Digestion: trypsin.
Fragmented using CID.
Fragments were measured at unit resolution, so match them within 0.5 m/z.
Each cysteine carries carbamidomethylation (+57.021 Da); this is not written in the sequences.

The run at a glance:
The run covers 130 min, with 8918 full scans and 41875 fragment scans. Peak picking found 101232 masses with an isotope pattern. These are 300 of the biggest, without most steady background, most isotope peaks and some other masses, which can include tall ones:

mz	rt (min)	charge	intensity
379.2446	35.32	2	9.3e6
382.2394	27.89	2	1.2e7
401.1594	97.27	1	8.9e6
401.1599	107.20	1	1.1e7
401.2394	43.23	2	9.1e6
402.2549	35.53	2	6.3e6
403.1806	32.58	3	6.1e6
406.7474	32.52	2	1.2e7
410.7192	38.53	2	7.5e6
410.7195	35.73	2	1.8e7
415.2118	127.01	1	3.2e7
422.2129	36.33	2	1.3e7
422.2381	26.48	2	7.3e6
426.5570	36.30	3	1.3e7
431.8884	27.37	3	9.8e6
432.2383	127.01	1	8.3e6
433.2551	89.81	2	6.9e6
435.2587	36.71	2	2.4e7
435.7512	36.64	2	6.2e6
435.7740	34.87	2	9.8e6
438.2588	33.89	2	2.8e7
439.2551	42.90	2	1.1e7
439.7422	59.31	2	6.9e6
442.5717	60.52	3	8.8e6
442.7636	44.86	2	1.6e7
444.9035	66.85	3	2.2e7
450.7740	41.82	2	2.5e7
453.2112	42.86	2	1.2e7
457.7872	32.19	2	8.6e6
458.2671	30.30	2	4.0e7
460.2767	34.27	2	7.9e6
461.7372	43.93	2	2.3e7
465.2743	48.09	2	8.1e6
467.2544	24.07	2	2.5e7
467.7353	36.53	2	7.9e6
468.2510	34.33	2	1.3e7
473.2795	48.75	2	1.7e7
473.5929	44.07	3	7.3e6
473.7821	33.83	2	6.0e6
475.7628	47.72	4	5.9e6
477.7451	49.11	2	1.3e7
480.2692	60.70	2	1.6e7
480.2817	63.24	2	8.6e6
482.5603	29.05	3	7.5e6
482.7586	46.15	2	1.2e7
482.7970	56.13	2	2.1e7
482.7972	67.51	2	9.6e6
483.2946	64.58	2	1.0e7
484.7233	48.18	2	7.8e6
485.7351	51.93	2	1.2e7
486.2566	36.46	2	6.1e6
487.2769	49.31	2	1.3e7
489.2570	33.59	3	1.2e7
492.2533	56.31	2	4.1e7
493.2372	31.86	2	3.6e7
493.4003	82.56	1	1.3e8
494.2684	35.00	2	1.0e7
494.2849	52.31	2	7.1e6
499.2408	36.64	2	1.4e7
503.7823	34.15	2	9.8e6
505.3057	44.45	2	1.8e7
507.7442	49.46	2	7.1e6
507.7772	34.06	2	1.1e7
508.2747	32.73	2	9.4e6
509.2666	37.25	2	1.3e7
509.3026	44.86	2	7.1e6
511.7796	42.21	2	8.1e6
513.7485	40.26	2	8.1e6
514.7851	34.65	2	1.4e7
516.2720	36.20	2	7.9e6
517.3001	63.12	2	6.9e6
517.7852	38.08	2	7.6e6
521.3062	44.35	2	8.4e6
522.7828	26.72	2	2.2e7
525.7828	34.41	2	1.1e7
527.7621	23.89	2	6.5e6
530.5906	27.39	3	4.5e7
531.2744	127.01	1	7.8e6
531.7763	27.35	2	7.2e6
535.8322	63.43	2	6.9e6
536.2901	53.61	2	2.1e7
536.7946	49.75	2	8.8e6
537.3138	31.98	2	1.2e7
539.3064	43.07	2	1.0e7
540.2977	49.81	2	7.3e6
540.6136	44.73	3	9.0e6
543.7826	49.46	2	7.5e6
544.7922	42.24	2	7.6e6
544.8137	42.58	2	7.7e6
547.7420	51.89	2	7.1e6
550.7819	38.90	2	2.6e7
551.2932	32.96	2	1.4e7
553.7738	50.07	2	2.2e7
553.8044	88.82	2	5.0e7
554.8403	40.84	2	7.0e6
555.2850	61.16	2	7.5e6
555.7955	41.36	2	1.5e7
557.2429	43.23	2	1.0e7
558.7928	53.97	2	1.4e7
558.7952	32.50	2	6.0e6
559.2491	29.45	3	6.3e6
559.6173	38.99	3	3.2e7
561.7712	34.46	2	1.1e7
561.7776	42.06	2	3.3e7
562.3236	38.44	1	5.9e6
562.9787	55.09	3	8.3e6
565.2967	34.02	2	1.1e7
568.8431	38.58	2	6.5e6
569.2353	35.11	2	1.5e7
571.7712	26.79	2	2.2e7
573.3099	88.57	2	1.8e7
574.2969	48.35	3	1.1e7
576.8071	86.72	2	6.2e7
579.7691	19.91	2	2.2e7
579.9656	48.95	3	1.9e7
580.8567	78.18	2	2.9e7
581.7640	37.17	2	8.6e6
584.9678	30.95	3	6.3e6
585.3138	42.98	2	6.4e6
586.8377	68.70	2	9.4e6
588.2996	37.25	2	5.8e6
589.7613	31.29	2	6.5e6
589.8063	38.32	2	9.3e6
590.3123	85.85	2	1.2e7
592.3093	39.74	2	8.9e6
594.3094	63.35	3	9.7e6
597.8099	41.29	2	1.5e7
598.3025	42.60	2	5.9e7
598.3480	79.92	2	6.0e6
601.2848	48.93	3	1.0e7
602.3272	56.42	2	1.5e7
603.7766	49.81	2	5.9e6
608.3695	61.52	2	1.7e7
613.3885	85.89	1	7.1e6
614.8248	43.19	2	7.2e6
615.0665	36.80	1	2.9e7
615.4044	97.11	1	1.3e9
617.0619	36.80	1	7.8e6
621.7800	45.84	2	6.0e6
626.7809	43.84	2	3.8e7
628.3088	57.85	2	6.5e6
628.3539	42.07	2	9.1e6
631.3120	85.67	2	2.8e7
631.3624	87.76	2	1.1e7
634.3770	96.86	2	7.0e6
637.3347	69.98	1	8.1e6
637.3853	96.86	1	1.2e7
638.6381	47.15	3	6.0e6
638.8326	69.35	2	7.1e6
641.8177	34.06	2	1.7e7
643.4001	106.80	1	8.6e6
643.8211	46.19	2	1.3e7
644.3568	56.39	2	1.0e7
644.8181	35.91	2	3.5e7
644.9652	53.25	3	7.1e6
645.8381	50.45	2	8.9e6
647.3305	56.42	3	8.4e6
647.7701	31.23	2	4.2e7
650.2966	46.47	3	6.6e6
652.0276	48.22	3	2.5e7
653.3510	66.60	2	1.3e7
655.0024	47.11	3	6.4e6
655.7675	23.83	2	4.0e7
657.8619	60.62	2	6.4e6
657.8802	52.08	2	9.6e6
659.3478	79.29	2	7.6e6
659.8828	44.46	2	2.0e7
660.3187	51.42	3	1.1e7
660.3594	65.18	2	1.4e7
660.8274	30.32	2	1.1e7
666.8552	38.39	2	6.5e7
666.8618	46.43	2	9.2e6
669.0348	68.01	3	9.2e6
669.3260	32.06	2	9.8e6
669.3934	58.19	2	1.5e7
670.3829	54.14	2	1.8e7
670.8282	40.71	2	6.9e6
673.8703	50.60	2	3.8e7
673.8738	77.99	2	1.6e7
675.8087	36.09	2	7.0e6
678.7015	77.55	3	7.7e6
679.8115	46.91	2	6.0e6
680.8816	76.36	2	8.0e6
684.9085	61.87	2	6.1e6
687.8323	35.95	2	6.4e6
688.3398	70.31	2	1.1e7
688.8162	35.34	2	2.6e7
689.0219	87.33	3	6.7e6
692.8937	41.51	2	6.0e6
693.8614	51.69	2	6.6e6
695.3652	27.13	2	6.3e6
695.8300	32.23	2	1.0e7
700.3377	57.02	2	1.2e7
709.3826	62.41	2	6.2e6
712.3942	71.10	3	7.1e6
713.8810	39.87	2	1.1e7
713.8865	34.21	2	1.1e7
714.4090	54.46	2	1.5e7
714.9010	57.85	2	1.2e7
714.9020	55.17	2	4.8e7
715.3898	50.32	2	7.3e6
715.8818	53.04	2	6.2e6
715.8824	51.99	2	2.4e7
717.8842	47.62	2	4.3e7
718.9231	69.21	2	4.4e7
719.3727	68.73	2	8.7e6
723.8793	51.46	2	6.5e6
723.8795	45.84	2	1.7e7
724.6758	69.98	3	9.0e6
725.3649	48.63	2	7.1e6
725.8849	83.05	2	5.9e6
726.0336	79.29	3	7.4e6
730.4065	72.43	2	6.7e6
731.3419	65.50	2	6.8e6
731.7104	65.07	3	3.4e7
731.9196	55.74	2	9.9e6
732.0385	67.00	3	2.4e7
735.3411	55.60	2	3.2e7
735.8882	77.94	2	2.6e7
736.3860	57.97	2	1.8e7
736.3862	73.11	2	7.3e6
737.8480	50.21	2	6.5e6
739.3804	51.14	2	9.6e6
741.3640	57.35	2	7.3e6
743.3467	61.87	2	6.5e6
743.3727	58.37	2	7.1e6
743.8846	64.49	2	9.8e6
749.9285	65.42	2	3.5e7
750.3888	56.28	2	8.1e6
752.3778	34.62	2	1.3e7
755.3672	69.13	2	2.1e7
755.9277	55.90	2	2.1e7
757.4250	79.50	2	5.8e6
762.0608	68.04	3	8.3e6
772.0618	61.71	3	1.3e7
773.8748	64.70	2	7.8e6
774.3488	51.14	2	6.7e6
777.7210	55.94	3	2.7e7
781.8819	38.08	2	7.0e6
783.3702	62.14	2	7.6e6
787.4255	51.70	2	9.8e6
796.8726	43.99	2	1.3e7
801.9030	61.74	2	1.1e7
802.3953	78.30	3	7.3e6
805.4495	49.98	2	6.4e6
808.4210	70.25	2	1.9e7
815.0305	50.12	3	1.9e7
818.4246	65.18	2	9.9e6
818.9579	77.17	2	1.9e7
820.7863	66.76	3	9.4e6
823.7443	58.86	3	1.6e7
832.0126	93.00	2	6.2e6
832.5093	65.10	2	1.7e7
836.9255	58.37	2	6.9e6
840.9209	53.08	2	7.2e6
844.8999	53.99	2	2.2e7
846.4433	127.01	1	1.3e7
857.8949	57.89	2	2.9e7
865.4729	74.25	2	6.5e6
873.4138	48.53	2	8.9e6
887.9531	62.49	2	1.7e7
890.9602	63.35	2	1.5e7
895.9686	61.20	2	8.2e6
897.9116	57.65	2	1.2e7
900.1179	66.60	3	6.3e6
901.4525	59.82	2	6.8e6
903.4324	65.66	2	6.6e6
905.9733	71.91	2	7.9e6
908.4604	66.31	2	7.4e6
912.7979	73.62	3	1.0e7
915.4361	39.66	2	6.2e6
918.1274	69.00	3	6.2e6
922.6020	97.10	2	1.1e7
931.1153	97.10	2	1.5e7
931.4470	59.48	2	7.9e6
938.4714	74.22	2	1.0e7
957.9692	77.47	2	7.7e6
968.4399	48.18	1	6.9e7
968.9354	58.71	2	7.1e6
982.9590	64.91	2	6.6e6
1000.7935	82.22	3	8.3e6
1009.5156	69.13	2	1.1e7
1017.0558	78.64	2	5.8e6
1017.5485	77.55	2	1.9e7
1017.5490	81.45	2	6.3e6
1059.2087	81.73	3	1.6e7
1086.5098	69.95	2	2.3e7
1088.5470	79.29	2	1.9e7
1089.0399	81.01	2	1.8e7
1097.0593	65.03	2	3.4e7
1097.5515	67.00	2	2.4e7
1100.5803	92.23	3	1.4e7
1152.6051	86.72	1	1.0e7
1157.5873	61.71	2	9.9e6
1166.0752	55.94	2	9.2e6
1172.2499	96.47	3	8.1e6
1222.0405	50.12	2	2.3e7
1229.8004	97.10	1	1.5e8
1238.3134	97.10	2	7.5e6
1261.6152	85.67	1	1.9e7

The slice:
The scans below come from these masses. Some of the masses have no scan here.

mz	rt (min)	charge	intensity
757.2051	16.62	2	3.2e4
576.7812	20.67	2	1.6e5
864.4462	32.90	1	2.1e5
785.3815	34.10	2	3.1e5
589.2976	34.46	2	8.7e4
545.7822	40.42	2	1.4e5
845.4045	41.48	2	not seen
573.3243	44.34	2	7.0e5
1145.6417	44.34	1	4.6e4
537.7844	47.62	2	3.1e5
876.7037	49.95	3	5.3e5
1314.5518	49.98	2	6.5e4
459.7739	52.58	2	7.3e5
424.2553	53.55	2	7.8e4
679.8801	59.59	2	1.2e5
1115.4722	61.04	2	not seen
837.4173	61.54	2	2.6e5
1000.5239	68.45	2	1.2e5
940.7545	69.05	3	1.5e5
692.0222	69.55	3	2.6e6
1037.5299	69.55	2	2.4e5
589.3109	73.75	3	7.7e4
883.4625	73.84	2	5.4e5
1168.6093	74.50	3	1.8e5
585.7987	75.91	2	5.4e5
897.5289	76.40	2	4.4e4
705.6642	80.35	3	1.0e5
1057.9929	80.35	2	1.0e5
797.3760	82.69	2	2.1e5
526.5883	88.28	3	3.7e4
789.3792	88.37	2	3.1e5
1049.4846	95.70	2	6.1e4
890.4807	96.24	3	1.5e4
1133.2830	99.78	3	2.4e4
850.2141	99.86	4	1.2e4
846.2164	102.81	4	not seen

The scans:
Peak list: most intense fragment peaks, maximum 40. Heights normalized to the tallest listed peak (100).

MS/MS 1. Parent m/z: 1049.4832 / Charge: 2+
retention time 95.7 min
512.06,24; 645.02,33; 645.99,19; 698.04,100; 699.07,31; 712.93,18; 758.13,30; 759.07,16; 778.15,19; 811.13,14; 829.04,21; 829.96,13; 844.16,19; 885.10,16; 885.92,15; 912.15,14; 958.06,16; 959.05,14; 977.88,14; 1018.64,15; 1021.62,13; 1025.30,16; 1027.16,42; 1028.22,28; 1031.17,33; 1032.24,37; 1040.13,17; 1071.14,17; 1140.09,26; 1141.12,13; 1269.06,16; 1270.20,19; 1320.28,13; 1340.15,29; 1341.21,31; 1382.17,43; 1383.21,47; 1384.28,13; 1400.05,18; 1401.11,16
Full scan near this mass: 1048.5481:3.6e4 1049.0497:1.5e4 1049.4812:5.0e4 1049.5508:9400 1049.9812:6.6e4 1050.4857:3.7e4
Putative peptide: (pyro)-QAFDEAIAELDTLGEDSYK, 99%
Explained peaks:
y6: 698.04
y9: 1027.16
b6: 645.02
y6 isotope: 699.07
b7: 758.13
y12: 1340.15
y9 isotope: 1028.22
y10: 1140.09
y4: 512.06
b8: 829.04
b12-NH3: 1270.20
b10: 1071.14
p-H2O^2: 1040.13
b7 isotope: 759.07
b9: 958.06
y8: 912.15
y7 or b8-H2O: 811.13
y10 isotope: 1141.12
b8 isotope: 829.96

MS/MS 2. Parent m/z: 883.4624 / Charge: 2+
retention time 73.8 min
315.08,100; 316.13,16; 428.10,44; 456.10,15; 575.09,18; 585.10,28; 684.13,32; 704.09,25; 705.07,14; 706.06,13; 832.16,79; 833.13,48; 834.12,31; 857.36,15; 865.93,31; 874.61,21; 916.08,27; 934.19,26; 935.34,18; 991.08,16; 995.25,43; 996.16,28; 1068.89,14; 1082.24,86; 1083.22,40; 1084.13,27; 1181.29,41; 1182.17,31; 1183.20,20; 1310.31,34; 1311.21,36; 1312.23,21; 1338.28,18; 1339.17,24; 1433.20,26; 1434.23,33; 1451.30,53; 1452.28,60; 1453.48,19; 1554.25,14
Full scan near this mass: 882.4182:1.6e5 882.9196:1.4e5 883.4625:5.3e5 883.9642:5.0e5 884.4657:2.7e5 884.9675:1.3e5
Putative peptide: VIGWEVSYGAEFLPAK, 99%
Explained peaks:
y3: 315.08
y10: 1082.24
y8: 832.16
b13: 1451.30
y8 isotope: 833.13
y4: 428.10
y9: 995.25
y11: 1181.29
y10 isotope: 1083.22
y12: 1310.31
b6: 684.13
y11 isotope: 1182.17
y9 isotope: 996.16
b5: 585.10
b8-H2O: 916.08
b8: 934.19
y6: 704.09
b12: 1338.28
y5: 575.09
b8 isotope: 935.34
b9: 991.08
b4: 456.10
y6 isotope: 705.07

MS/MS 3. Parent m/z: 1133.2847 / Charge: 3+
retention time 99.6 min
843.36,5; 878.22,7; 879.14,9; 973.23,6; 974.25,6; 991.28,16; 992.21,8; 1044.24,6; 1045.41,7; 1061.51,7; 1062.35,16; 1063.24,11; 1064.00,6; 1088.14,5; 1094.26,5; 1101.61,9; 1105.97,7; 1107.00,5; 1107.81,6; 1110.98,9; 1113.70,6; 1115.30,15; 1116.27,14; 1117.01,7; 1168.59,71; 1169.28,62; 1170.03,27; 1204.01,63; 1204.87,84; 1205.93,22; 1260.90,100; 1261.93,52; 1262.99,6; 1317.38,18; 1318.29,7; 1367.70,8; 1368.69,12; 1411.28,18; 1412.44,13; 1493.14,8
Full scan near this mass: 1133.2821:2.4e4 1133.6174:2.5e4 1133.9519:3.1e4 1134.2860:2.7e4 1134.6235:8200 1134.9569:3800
Putative peptide: VVSQYSTLLAPLAVDAVLSVVDPAKPDM(ox)VDLR, 90%
Explained peaks:
y24^2: 1260.90
y22^2: 1168.59
y23^2: 1204.01
b23^2: 1170.03
y25^2: 1317.38
y27^2: 1411.28
b10: 1062.35
b10 isotope: 1063.24
y28^2: 1493.14
y26^2: 1367.70
y7-H2O: 843.36

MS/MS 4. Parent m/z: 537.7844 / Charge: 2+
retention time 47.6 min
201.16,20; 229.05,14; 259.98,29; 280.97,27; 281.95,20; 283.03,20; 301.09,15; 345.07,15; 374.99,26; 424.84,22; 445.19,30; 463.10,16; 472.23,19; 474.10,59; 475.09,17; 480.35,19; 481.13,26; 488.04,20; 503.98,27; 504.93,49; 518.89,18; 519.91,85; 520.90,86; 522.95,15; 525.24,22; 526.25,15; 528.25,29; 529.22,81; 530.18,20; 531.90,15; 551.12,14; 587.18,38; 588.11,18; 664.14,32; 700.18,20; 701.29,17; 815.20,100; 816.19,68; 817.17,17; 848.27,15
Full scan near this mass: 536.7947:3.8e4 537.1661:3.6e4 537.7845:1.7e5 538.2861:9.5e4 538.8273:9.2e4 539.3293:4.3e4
Putative peptide: MQDLLEVAR, 99%
Explained peaks:
y7: 815.20
y7 isotope: 816.19
y4: 474.10
y5: 587.18
b2: 259.98
b3: 374.99
b4: 488.04
y6: 700.18
y8^2: 472.23
y5 isotope: 588.11
y4 isotope: 475.09
y3: 345.07

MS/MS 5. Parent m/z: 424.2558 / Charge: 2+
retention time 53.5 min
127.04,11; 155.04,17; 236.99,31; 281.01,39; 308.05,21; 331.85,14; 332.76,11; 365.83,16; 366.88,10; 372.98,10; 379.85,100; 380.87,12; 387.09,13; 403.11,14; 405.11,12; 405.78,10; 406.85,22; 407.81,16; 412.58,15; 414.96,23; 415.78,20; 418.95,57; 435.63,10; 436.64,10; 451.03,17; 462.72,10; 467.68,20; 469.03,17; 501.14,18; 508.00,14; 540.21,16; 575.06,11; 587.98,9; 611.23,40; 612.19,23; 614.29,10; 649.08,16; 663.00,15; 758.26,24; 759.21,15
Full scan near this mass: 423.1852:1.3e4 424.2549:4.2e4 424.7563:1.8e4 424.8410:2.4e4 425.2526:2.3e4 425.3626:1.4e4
Putative peptide: KNILAAFA, 90%
Explained peaks:
b7^2: 379.85
b6: 611.23
y2: 236.99
b7: 758.26
y3: 308.05
b5: 540.21
b7 isotope: 759.21

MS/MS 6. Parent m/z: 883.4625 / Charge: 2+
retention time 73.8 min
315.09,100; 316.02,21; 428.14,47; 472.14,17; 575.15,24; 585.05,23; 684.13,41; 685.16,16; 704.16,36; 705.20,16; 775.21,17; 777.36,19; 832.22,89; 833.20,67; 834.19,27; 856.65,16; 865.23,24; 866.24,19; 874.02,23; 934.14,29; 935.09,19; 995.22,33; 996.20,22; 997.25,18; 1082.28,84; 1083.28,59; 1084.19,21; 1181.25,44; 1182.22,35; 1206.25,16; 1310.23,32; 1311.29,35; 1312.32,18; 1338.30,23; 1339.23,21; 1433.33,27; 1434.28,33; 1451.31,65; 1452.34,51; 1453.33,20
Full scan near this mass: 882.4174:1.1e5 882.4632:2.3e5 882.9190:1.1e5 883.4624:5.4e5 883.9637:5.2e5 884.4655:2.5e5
The same precursor as scan 2 and at about the same time. Recurring here: scan 2's y4, y5, y6, y8, y9, y10, y11 and y12.
Putative peptide: VIGWEVSYGAEFLPAK, 99%
Explained peaks:
y3: 315.09
y8: 832.22
y10: 1082.28
b13: 1451.31
y10 isotope: 1083.28
b13 isotope: 1452.34
y4: 428.14
y11: 1181.25
b6: 684.13
y6: 704.16
y11 isotope: 1182.22
y9: 995.22
y12: 1310.23
b8: 934.14
b13-H2O: 1433.33
y5: 575.15
b5: 585.05
b12: 1338.30
p-H2O^2: 874.02
y9 isotope: 996.20
b12 isotope: 1339.23
y14^2: 777.36
b8 isotope: 935.09
y7: 775.21
b6 isotope: 685.16
y6 isotope: 705.20

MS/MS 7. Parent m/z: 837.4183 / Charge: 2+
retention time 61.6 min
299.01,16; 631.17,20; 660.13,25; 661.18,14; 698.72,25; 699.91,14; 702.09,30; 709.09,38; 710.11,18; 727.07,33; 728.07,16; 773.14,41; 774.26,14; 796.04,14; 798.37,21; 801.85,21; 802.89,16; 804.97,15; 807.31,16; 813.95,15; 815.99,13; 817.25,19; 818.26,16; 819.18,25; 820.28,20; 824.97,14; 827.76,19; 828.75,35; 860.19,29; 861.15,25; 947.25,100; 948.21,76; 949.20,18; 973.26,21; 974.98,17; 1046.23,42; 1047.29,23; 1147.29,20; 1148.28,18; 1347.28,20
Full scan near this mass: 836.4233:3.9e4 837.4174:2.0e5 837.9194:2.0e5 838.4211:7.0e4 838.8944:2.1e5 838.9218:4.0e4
Putative peptide: YYAETVSSLN(deam)DVLAK, 85%
Explained peaks:
y9: 947.25
y9 isotope: 948.21
y10: 1046.23
y7: 773.14
b6-H2O: 709.09
b6: 727.07
y8: 860.19
y6: 660.13
y10 isotope: 1047.29
y11: 1147.29
b6-H2O isotope: 710.11
y11 isotope: 1148.28
b6 isotope: 728.07
a2: 299.01
y7 isotope: 774.26
y6 isotope: 661.18
b7-H2O: 796.04

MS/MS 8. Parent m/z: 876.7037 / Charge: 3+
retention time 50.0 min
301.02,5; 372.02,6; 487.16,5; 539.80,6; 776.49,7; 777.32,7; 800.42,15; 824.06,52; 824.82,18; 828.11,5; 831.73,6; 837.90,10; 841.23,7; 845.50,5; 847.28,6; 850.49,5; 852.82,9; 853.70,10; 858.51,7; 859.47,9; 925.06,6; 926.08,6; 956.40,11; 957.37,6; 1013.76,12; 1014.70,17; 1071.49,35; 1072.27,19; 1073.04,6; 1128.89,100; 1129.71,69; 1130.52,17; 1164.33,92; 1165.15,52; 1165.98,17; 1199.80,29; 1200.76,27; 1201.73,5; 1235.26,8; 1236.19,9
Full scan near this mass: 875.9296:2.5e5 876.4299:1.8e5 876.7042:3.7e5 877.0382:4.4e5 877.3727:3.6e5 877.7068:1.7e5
Putative peptide: ASAAADDDDDDIDLFGEETEEEKK, 90%
Explained peaks:
y19^2: 1128.89
y20^2: 1164.33
y22^3: 824.06
y18^2: 1071.49
y21^2: 1199.80
y21^3: 800.42
y17^2: 1013.76
y16^2: 956.40
y14^2: 841.23
y9^2: 539.80
b5: 372.02
b4: 301.02
b6: 487.16

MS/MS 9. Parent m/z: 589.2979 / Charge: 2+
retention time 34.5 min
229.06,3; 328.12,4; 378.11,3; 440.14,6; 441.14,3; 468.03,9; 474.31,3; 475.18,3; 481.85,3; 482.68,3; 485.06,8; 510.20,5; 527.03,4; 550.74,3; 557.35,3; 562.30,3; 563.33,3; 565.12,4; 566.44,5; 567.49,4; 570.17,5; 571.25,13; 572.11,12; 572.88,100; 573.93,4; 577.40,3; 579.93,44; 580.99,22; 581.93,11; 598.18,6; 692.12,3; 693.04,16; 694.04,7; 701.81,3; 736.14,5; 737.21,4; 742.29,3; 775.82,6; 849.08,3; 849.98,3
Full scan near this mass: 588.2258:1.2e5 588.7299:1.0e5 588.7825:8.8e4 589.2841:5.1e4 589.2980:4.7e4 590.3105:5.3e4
Putative peptide: GTLNVLN(deam)SCAK, 25%
Explained peaks:
y6: 693.04
b5-NH3: 468.03
b5: 485.06
y6 isotope: 694.04
b6: 598.18
a6: 570.17
y3: 378.11

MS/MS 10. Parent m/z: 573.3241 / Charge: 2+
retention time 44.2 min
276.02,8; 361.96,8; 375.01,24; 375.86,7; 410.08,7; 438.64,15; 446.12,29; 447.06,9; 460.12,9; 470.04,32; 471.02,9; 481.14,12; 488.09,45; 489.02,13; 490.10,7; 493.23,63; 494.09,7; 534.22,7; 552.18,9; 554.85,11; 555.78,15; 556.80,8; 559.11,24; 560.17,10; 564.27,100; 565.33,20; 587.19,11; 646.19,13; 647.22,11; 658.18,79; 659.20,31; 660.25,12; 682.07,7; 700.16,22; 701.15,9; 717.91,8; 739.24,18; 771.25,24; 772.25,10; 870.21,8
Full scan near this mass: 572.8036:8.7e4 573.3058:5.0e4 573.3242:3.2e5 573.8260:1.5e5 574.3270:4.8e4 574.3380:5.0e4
Putative peptide: GTDTIVLAVEK, 99%
Explained peaks:
p-H2O^2: 564.27
y6: 658.18
b5: 488.09
b5-H2O: 470.04
y6 isotope: 659.20
y4: 446.12
b4 or y3: 375.01
b8 or y7: 771.25
y5: 559.11
b7: 700.16
b5 isotope: 489.02
b6: 587.19
y5 isotope: 560.17
b5-H2O isotope: 471.02
y4 isotope: 447.06
b7 isotope: 701.15
y2: 276.02
b9: 870.21
b7-H2O: 682.07

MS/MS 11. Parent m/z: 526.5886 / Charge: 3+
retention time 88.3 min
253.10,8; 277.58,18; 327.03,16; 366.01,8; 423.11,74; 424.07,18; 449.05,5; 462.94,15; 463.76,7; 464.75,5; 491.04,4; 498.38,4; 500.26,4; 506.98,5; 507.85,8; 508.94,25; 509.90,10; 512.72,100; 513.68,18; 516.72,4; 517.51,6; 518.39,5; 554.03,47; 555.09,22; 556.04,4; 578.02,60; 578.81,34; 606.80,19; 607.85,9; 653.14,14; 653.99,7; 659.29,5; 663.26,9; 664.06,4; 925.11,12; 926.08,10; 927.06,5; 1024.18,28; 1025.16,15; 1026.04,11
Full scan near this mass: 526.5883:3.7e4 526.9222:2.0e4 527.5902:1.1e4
Putative peptide: FLDMFGDVVMGIPH, 99%
Explained peaks:
b9^2: 512.72
y4: 423.11
b10^2: 578.02
y5: 554.03
b9: 1024.18
y5 isotope: 555.09
b11^2: 606.80
y5^2: 277.58
y4 isotope: 424.07
y6^2: 327.03
b8^2 or y9^2: 462.94
b9 isotope: 1025.16
y6: 653.14
b8: 925.11
b12^2: 663.26
y2: 253.10
y3: 366.01
b4: 506.98
y12^2: 659.29

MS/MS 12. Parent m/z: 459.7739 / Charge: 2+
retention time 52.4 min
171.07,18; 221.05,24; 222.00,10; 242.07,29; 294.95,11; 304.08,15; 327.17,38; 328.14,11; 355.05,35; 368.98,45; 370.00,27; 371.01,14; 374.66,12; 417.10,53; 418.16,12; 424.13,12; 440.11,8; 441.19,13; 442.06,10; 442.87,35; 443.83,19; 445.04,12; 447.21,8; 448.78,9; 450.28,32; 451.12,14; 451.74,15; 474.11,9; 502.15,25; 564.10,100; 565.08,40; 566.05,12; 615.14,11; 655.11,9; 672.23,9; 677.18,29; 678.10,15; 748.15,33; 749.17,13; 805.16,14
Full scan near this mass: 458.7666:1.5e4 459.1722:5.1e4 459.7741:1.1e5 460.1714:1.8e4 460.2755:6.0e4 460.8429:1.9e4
Putative peptide: GLAFLLER, 40%
Explained peaks:
y3: 417.10
y6: 748.15
p-H2O^2: 450.28
b3: 242.07
y5: 677.18
b5: 502.15
b2: 171.07
y2: 304.08
y5 isotope: 678.10
y6 isotope: 749.17
y6^2: 374.66
y3 isotope: 418.16
b6: 615.14

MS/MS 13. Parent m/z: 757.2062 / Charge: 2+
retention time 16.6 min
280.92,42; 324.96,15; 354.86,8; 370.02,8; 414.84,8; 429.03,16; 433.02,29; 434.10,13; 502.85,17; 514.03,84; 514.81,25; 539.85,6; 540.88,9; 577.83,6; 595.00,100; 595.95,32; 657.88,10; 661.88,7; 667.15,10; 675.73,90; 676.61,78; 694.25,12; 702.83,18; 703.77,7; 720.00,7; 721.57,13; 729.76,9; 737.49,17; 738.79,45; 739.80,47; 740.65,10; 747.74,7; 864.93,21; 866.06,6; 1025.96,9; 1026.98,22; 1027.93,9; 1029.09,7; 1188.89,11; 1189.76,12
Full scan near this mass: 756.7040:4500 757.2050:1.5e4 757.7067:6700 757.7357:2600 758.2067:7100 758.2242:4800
Putative peptide: unidentified

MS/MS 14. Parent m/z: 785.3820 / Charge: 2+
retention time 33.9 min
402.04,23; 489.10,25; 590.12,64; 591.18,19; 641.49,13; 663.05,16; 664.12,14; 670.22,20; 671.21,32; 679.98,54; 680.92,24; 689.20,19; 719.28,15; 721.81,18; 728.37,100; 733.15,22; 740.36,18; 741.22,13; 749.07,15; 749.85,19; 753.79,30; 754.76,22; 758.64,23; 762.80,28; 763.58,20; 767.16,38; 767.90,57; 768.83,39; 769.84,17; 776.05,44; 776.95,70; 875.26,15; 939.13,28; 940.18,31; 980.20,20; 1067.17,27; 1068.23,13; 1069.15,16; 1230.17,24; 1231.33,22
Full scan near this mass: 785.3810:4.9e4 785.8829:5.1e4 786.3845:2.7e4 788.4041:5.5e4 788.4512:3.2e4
Putative peptide: NPQYQSYVTSPSAK, 99%
Explained peaks:
y13^2: 728.37
p-NH3^2: 776.95
y6: 590.12
y12^2: 679.98
p-H2O^2: 776.05
y9: 939.13
y10: 1067.17
y5: 489.10
y11: 1230.17
y4: 402.04
y11 isotope: 1231.33
b8: 980.20
y6 isotope: 591.18
y7: 689.20
y10 isotope: 1068.23

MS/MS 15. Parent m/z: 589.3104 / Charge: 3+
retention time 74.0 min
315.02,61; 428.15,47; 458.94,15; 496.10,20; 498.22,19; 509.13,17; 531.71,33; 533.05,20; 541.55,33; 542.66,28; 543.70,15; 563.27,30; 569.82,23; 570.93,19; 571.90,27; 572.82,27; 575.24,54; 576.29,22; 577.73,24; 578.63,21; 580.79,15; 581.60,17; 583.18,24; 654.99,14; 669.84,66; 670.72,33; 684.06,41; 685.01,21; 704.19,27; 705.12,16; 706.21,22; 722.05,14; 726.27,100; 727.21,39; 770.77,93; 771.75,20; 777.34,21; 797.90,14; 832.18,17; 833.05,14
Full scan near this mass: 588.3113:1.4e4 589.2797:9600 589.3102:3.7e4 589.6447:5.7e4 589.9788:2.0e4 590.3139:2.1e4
Same neutral mass as scan 2, in a different charge state and at about the same time. The peaks in common include that scan's y3, y4, y5, y6 and y8.
Putative peptide: VIGWEVSYGAEFLPAK, 99%
Explained peaks:
b13^2: 726.27
b12^2: 669.84
y3: 315.02
y5: 575.24
y4: 428.15
b10^2: 531.71
y10^2: 541.55
y6: 704.19
y5 isotope: 576.29
y14^2: 777.34
b9^2: 496.10
y9^2: 498.22
y8: 832.18
y6 isotope: 705.12

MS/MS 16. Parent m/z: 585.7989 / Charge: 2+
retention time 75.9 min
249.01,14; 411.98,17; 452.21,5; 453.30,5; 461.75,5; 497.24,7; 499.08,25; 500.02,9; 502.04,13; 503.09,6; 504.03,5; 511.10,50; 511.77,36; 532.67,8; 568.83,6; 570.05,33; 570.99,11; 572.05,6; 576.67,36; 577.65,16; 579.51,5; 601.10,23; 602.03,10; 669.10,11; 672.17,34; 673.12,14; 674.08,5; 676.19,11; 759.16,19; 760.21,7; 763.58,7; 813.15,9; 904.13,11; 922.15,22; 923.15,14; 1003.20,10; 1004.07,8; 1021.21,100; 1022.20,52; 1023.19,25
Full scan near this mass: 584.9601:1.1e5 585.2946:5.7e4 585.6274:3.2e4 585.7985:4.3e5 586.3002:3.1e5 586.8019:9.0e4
Putative peptide: ILMGSVASYVM, 99%
Explained peaks:
b10: 1021.21
b10 isotope: 1022.20
p-H2O^2: 576.67
b7: 672.17
y5: 570.05
y4: 499.08
b6: 601.10
b9: 922.15
b8: 759.16
y3: 411.98
y2: 249.01
b7 isotope: 673.12
b9 isotope: 923.15
b5: 502.04
y6: 669.10
y5 isotope: 570.99
b6 isotope: 602.03
y8: 813.15
y4 isotope: 500.02
b8 isotope: 760.21

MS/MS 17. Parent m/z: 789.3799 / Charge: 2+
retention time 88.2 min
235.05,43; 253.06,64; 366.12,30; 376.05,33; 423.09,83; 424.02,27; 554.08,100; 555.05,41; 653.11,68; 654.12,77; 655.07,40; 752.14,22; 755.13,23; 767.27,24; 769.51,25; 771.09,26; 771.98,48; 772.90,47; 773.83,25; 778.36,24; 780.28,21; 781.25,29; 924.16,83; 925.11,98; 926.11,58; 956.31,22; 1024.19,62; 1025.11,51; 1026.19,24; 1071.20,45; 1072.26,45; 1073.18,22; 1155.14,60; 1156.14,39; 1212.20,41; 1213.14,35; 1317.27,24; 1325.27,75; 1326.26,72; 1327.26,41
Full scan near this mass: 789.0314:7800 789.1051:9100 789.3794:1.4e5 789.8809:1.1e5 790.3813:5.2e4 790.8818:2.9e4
Same neutral mass as scan 11, in a different charge state and at about the same time. The peaks in common include scan 11's b8, b9, y2, y3, y4, y5 and y6.
Putative peptide: FLDMFGDVVMGIPH, 99%
Explained peaks:
y5: 554.08
b8: 925.11
y9: 924.16
y4: 423.09
b5: 654.12
b12: 1325.27
b12 isotope: 1326.26
y6: 653.11
y2: 253.06
b9: 1024.19
b10: 1155.14
b8 isotope: 926.11
b9 isotope: 1025.11
y10: 1071.20
y5 isotope: 555.05
b11: 1212.20
b5 isotope: 655.07
b10 isotope: 1156.14
b11 isotope: 1213.14
b3: 376.05
y3: 366.12
p-NH3^2: 781.25
y4 isotope: 424.02
y12: 1317.27
y7: 752.14
p-H2O^2: 780.28

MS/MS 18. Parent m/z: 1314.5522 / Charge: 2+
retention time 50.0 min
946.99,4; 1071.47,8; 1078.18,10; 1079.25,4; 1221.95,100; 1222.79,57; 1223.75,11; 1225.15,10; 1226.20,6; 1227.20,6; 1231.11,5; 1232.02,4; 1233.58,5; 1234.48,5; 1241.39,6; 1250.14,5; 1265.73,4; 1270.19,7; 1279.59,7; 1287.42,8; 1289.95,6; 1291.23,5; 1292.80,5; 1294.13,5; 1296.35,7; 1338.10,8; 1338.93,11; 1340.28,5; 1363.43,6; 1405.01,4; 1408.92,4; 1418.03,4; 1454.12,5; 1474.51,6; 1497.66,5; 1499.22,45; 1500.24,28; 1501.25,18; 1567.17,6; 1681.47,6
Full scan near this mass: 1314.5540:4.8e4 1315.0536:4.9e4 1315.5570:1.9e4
Putative peptide: ASAAADDDDDDIDLFGEETEEEKK, 90%
Explained peaks:
y11: 1338.93
y9: 1078.18
y18^2: 1071.47
y9 isotope: 1079.25

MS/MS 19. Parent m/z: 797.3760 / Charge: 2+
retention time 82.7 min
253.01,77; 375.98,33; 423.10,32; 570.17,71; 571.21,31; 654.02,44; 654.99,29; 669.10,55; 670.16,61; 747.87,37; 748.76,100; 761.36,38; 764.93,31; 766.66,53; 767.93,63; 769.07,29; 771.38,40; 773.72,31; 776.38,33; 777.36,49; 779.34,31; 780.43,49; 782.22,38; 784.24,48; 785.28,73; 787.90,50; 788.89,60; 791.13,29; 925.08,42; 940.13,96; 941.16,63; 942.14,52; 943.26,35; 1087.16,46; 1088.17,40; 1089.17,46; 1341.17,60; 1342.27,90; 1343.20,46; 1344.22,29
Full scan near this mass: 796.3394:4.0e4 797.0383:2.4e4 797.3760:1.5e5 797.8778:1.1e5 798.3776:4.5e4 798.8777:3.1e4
Against scan 17, this peptide measures about 15.99 Da heavier. Shared peaks include that scan's b3, b5, b8, y2 and y4. Shifted by that mass: that scan's b12 to 1341.17, y5 to 570.17, y6 to 669.10, y7 to 767.93, y9 to 940.13.
Putative peptide: FLDMFGDVVM(ox)GIPH, 99%
Explained peaks:
y9: 940.13
y2: 253.01
y5: 570.17
y9 isotope: 941.16
y7: 767.93
p-NH3^2: 788.89
b12: 1341.17
y6: 669.10
p-H2O^2: 787.90
y10: 1087.16
b5: 654.02
b8: 925.08
y10 isotope: 1088.17
b3: 375.98
y4: 423.10
y5 isotope: 571.21
y7 isotope: 769.07

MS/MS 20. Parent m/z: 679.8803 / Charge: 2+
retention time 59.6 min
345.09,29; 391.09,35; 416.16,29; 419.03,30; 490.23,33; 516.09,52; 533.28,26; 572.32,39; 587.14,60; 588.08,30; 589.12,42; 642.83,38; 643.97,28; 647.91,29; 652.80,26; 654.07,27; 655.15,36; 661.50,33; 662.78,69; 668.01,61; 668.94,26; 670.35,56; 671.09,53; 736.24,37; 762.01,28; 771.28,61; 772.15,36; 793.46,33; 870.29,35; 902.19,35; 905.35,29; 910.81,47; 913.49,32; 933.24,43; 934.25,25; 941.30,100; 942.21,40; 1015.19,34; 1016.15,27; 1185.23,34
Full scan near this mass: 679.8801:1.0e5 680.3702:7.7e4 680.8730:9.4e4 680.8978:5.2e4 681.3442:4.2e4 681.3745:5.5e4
Putative peptide: LTELDSIAQQLK, 85%
Explained peaks:
y5: 587.14
p-H2O^2: 671.09
y4: 516.09
y8: 902.19
y9: 1015.19
y5 isotope: 588.08
y9 isotope: 1016.15

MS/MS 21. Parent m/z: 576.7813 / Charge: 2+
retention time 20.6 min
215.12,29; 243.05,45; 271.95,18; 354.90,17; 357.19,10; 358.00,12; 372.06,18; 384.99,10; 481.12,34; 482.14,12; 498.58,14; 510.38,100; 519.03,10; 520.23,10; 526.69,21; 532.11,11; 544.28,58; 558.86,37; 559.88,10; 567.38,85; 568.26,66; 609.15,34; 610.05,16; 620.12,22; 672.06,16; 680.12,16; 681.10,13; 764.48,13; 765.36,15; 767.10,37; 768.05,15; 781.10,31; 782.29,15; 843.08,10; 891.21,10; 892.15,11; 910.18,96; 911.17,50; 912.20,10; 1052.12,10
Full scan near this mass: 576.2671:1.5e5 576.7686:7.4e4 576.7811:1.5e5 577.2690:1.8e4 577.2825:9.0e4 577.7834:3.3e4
Putative peptide: IEETAQGNYK, 99%
Explained peaks:
y8: 910.18
p-H2O^2: 567.38
b5: 544.28
y8 isotope: 911.17
b2: 243.05
y5: 609.15
y4: 481.12
y7: 781.10
a2: 215.12
b3: 372.06
y5 isotope: 610.05
b6: 672.06
y6: 680.12
y7 isotope: 782.29
y4 isotope: 482.14
b8: 843.08

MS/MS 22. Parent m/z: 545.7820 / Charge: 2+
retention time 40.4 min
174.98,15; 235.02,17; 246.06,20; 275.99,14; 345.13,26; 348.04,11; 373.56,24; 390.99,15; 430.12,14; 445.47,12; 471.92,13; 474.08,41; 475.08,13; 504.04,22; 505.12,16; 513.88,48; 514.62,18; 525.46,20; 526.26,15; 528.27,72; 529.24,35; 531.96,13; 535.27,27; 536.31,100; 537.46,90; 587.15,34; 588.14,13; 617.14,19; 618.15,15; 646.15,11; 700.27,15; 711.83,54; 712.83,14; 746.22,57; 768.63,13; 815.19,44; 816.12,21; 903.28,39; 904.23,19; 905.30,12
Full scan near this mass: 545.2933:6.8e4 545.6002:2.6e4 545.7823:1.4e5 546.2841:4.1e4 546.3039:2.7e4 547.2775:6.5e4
Against scan 4, this peptide measures about 16.00 Da heavier. Recurring here: scan 4's y3, y4, y5, y6 and y7. Moved by the same mass: that scan's b2 to 275.99, b3 to 390.99, b4 to 504.04.
Putative peptide: M(ox)QDLLEVAR, 99%
Explained peaks:
p-H2O^2: 536.31
b6: 746.22
y7: 815.19
y4: 474.08
y5: 587.15
y3: 345.13
b4: 504.04
y7 isotope: 816.12
y2: 246.06
b5: 617.14
b3: 390.99
y6: 700.27
y1: 174.98
b2: 275.99
y4 isotope: 475.08
y5 isotope: 588.14

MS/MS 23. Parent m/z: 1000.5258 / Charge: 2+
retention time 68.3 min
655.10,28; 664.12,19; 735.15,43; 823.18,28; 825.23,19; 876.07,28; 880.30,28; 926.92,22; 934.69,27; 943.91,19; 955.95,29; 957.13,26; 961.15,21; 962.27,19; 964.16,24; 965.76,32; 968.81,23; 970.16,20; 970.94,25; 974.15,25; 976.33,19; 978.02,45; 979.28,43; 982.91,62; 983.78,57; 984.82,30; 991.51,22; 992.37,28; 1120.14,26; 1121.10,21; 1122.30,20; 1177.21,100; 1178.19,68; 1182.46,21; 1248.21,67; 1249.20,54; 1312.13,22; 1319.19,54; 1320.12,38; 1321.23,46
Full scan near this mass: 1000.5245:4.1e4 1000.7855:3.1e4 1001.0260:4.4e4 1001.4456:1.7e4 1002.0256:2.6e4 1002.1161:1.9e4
Putative peptide: IVGANILAAGPFSGGSMNPAR, 35%
Explained peaks:
y12: 1177.21
y12 isotope: 1178.19
y13: 1248.21
y13 isotope: 1249.20
y14: 1319.19
b8-NH3: 735.15
y14 isotope: 1320.12
b10: 880.30
y9: 876.07
b9: 823.18
y11: 1120.14
p-H2O^2: 991.51
y11 isotope: 1121.10
b7-NH3: 664.12
y20^2: 943.91

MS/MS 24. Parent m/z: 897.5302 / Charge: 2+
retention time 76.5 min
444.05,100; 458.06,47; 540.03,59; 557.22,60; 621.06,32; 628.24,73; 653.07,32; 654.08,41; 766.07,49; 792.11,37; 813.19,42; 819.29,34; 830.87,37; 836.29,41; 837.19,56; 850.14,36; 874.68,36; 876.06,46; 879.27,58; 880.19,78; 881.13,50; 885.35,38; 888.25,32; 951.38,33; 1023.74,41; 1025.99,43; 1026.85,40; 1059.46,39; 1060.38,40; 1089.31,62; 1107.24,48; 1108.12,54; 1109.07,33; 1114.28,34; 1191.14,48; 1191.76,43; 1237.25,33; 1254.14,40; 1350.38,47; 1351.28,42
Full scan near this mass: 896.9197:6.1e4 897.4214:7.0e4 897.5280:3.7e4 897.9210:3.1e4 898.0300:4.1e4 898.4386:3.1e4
Putative peptide: VIQQLVENEIALGVLR, 60%
Explained peaks:
y4: 444.05
y6: 628.24
y5: 557.22
p-H2O^2: 888.25

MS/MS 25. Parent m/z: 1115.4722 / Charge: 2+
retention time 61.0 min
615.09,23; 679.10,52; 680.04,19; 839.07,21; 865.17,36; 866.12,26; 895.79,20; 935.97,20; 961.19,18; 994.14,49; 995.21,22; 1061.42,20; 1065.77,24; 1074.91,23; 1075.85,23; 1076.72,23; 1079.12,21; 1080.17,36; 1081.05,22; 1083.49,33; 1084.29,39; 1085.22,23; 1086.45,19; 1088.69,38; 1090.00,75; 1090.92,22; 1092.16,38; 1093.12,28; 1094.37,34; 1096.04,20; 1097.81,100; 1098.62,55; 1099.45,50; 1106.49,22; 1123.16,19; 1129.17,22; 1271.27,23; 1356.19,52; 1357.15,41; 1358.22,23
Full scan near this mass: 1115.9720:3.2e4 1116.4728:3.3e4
Putative peptide: DDEGTNELSFQEWTQQM(ox)R, 90%
Explained peaks:
y5: 679.10
y10: 1356.19
y7: 994.14
y10 isotope: 1357.15
y6: 865.17
b6-NH3: 615.09
p-H2O^2: 1106.49
y7 isotope: 995.21
y15^2: 935.97
y5 isotope: 680.04
b9: 961.19

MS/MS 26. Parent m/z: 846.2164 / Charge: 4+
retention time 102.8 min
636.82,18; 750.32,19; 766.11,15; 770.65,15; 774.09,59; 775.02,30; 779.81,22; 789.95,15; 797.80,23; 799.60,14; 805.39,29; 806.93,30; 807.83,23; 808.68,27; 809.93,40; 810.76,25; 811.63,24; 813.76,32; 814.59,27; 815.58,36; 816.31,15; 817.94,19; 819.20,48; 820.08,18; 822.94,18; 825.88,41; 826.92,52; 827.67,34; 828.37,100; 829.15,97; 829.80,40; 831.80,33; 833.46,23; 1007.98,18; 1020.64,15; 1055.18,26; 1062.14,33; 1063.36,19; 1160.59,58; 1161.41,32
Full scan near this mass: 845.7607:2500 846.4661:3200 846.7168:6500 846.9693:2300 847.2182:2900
Putative peptide: VVSQYSTLLAPLAVDAVLSVVDPAKPDMVDLR, 60%
Explained peaks:
y22^3: 774.09
y22^2: 1160.59
y30^3: 1062.14

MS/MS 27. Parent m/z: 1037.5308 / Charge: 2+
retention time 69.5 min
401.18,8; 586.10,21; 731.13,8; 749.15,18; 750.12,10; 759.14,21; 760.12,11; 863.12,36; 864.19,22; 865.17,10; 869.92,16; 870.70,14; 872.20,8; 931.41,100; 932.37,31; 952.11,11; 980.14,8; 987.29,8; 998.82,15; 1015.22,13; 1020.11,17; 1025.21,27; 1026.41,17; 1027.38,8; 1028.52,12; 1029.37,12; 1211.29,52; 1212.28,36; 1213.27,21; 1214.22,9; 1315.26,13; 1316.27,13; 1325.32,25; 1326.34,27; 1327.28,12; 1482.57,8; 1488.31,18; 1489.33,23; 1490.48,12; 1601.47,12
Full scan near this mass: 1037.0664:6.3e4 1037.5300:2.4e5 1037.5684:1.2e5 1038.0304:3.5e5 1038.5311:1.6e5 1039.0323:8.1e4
Putative peptide: ATYHLYNPQNIGWDLLR, 99%
Explained peaks:
y10: 1211.29
b7: 863.12
y10 isotope: 1212.28
y11: 1325.32
b7 isotope: 864.19
b5: 586.10
y6: 759.14
b6: 749.15
y12: 1488.31
y14^2: 869.92
b11: 1315.26
b11 isotope: 1316.27
y13: 1601.47
p-H2O^2: 1028.52
y6 isotope: 760.12
b6 isotope: 750.12
y7: 872.20
b6-H2O: 731.13
y3: 401.18

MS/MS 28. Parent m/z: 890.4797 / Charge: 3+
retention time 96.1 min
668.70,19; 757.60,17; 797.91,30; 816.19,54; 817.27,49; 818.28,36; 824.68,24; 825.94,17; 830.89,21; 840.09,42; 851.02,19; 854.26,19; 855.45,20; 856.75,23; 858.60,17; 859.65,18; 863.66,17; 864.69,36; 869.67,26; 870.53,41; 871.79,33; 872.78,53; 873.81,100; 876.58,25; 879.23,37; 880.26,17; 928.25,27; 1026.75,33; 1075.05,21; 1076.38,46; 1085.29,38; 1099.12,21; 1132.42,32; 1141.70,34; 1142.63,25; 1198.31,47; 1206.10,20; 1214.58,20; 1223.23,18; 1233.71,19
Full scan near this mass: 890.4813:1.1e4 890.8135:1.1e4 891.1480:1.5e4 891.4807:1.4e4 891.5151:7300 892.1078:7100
Putative peptide: EISALEGVVEHGLFLGMASEVIIAGK, 90%
Explained peaks:
b23^2: 1198.31
b21^2: 1085.29
b22^2: 1141.70
b15^2: 797.91
y24^2: 1214.58
b24^2: 1233.71
y13^2: 668.70

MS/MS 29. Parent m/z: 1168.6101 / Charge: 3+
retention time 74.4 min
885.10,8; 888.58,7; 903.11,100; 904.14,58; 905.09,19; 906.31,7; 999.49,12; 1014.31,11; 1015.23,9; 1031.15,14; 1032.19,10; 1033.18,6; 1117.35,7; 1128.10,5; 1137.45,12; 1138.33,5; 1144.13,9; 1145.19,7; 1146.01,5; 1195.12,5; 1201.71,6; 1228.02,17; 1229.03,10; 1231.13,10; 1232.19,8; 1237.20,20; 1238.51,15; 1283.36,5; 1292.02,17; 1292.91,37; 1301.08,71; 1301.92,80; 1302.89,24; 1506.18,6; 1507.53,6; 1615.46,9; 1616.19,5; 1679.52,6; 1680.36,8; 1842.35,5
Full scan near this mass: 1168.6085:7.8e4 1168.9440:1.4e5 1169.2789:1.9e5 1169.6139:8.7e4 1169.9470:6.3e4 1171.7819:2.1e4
Putative peptide: GTITLSVTQSKPETGEVIGVFQSLQPSDTDLGAK, 90%
Explained peaks:
y9: 903.11
y25^2: 1301.92
b25^2: 1301.08
y9 isotope: 904.14
b24^2: 1237.20
b25-H2O^2: 1292.02
b24-H2O^2: 1228.02
y10: 1031.15
b20^2: 999.49
y12: 1231.13
y10 isotope: 1032.19
b31^2: 1615.46
y11: 1144.13
y12 isotope: 1232.19
y9-H2O: 885.10
y17^2: 888.58
y11 isotope: 1145.19
b33^2: 1679.52

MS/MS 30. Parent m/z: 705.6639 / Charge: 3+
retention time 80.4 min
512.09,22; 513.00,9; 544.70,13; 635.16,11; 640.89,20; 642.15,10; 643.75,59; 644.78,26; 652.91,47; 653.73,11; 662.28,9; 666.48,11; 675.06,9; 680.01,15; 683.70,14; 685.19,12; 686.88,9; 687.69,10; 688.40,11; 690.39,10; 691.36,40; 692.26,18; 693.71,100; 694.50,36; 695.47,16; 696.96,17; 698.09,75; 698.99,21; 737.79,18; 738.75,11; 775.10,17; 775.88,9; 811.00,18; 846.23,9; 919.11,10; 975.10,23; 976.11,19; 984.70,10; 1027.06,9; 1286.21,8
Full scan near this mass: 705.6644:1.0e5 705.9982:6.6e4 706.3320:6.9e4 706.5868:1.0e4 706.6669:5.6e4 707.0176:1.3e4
Relative to scan 1, this peptide measures about 17.02 Da heavier. The peaks in common include scan 1's y4, y6 and y9. Moved by the same mass: that scan's b7 to 775.10, b8 to 846.23, b9 to 975.10.
Putative peptide: QAFDEAIAELDTLGEDSYK, 99%
Explained peaks:
y6: 698.09
b12-H2O^2: 643.75
b12^2: 652.91
b9: 975.10
y4: 512.09
y6 isotope: 698.99
y5: 640.89
b14^2: 737.79
y7: 811.00
b7: 775.10
y6-H2O: 680.01
b10^2: 544.70
y11^2: 635.16
b18^2 or y18-H2O^2: 984.70
b8: 846.23
y9: 1027.06
y4 isotope: 513.00

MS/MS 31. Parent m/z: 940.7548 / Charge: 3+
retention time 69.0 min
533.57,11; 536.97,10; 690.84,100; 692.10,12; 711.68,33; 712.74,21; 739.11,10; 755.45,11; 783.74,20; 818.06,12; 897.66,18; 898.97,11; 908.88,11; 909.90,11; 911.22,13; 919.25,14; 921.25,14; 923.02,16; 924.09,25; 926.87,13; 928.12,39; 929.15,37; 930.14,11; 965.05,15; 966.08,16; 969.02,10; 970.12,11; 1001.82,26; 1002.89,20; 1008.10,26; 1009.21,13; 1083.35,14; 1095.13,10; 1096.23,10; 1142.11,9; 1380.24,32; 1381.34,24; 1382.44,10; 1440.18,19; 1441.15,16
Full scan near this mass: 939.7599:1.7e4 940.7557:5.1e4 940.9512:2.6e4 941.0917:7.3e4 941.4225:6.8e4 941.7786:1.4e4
Putative peptide: MM(ox)EEPLAFTSTWPSTSPATTN(deam)GGYAR, 45% or M(ox)MEEPLAFTSTWPSTSPATTN(deam)GGYAR, 40%
Explained peaks (best match):
y14^2: 690.84
y18^2: 928.12
y14: 1380.24
y19^2: 1001.82
y10: 1008.10
y14 isotope: 1381.34
y15^2: 783.74
b12: 1440.18
b16-H2O^2: 897.66
b12 isotope: 1441.15
b8: 965.05
y18-H2O^2: 919.25
y10 isotope: 1009.21
y9: 911.22
b7: 818.06
b9^2: 533.57
y7: 739.11
y11: 1095.13
b4: 536.97
y22^2: 1142.11

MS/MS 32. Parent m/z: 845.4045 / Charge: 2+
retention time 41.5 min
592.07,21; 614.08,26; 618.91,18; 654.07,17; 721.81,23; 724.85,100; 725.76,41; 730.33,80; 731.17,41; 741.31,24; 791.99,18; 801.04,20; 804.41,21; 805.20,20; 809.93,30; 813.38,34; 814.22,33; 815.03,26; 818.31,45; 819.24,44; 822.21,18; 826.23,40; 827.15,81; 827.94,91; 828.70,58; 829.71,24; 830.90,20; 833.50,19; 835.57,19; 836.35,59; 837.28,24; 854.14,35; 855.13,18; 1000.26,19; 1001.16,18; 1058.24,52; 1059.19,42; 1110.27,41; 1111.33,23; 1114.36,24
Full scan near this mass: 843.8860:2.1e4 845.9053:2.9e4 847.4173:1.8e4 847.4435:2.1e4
Putative peptide: TETGSGVGM(ox)LSSSGLYK, 90%
Explained peaks:
y15^2: 730.33
p-H2O^2: 836.35
y10: 1058.24
y10 isotope: 1059.19
y8: 854.14
b7-H2O: 614.08
y7: 741.31
y8 isotope: 855.13
y6: 654.07

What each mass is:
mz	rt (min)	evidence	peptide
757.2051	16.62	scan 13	unknown
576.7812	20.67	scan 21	IEETAQGNYK
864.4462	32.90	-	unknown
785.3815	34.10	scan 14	NPQYQSYVTSPSAK
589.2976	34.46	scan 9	GTLNVLN(deam)SCAK (only a guess)
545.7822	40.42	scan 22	M(ox)QDLLEVAR
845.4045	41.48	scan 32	TETGSGVGM(ox)LSSSGLYK
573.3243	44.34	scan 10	GTDTIVLAVEK
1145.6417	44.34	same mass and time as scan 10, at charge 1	GTDTIVLAVEK
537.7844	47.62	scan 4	MQDLLEVAR
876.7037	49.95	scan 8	ASAAADDDDDDIDLFGEETEEEKK
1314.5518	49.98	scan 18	ASAAADDDDDDIDLFGEETEEEKK
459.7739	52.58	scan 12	GLAFLLER (only a guess)
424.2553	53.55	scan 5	KNILAAFA
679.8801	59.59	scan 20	LTELDSIAQQLK
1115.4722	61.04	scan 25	DDEGTNELSFQEWTQQM(ox)R
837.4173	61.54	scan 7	YYAETVSSLN(deam)DVLAK
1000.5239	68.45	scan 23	IVGANILAAGPFSGGSMNPAR (only a guess)
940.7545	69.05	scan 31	MM(ox)EEPLAFTSTWPSTSPATTN(deam)GGYAR (site uncertain)
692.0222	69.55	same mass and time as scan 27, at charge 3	ATYHLYNPQNIGWDLLR
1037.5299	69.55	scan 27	ATYHLYNPQNIGWDLLR
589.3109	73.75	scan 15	VIGWEVSYGAEFLPAK
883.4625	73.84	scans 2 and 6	VIGWEVSYGAEFLPAK
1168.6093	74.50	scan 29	GTITLSVTQSKPETGEVIGVFQSLQPSDTDLGAK
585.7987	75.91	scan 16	ILMGSVASYVM
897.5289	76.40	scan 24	VIQQLVENEIALGVLR (uncertain)
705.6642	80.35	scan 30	QAFDEAIAELDTLGEDSYK
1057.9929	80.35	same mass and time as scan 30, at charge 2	QAFDEAIAELDTLGEDSYK
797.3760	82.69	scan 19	FLDMFGDVVM(ox)GIPH
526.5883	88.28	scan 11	FLDMFGDVVMGIPH
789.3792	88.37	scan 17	FLDMFGDVVMGIPH
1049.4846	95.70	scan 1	(pyro)-QAFDEAIAELDTLGEDSYK
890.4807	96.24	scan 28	EISALEGVVEHGLFLGMASEVIIAGK
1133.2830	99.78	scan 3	VVSQYSTLLAPLAVDAVLSVVDPAKPDM(ox)VDLR
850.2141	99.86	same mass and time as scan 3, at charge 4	VVSQYSTLLAPLAVDAVLSVVDPAKPDM(ox)VDLR
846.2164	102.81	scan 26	VVSQYSTLLAPLAVDAVLSVVDPAKPDMVDLR (uncertain)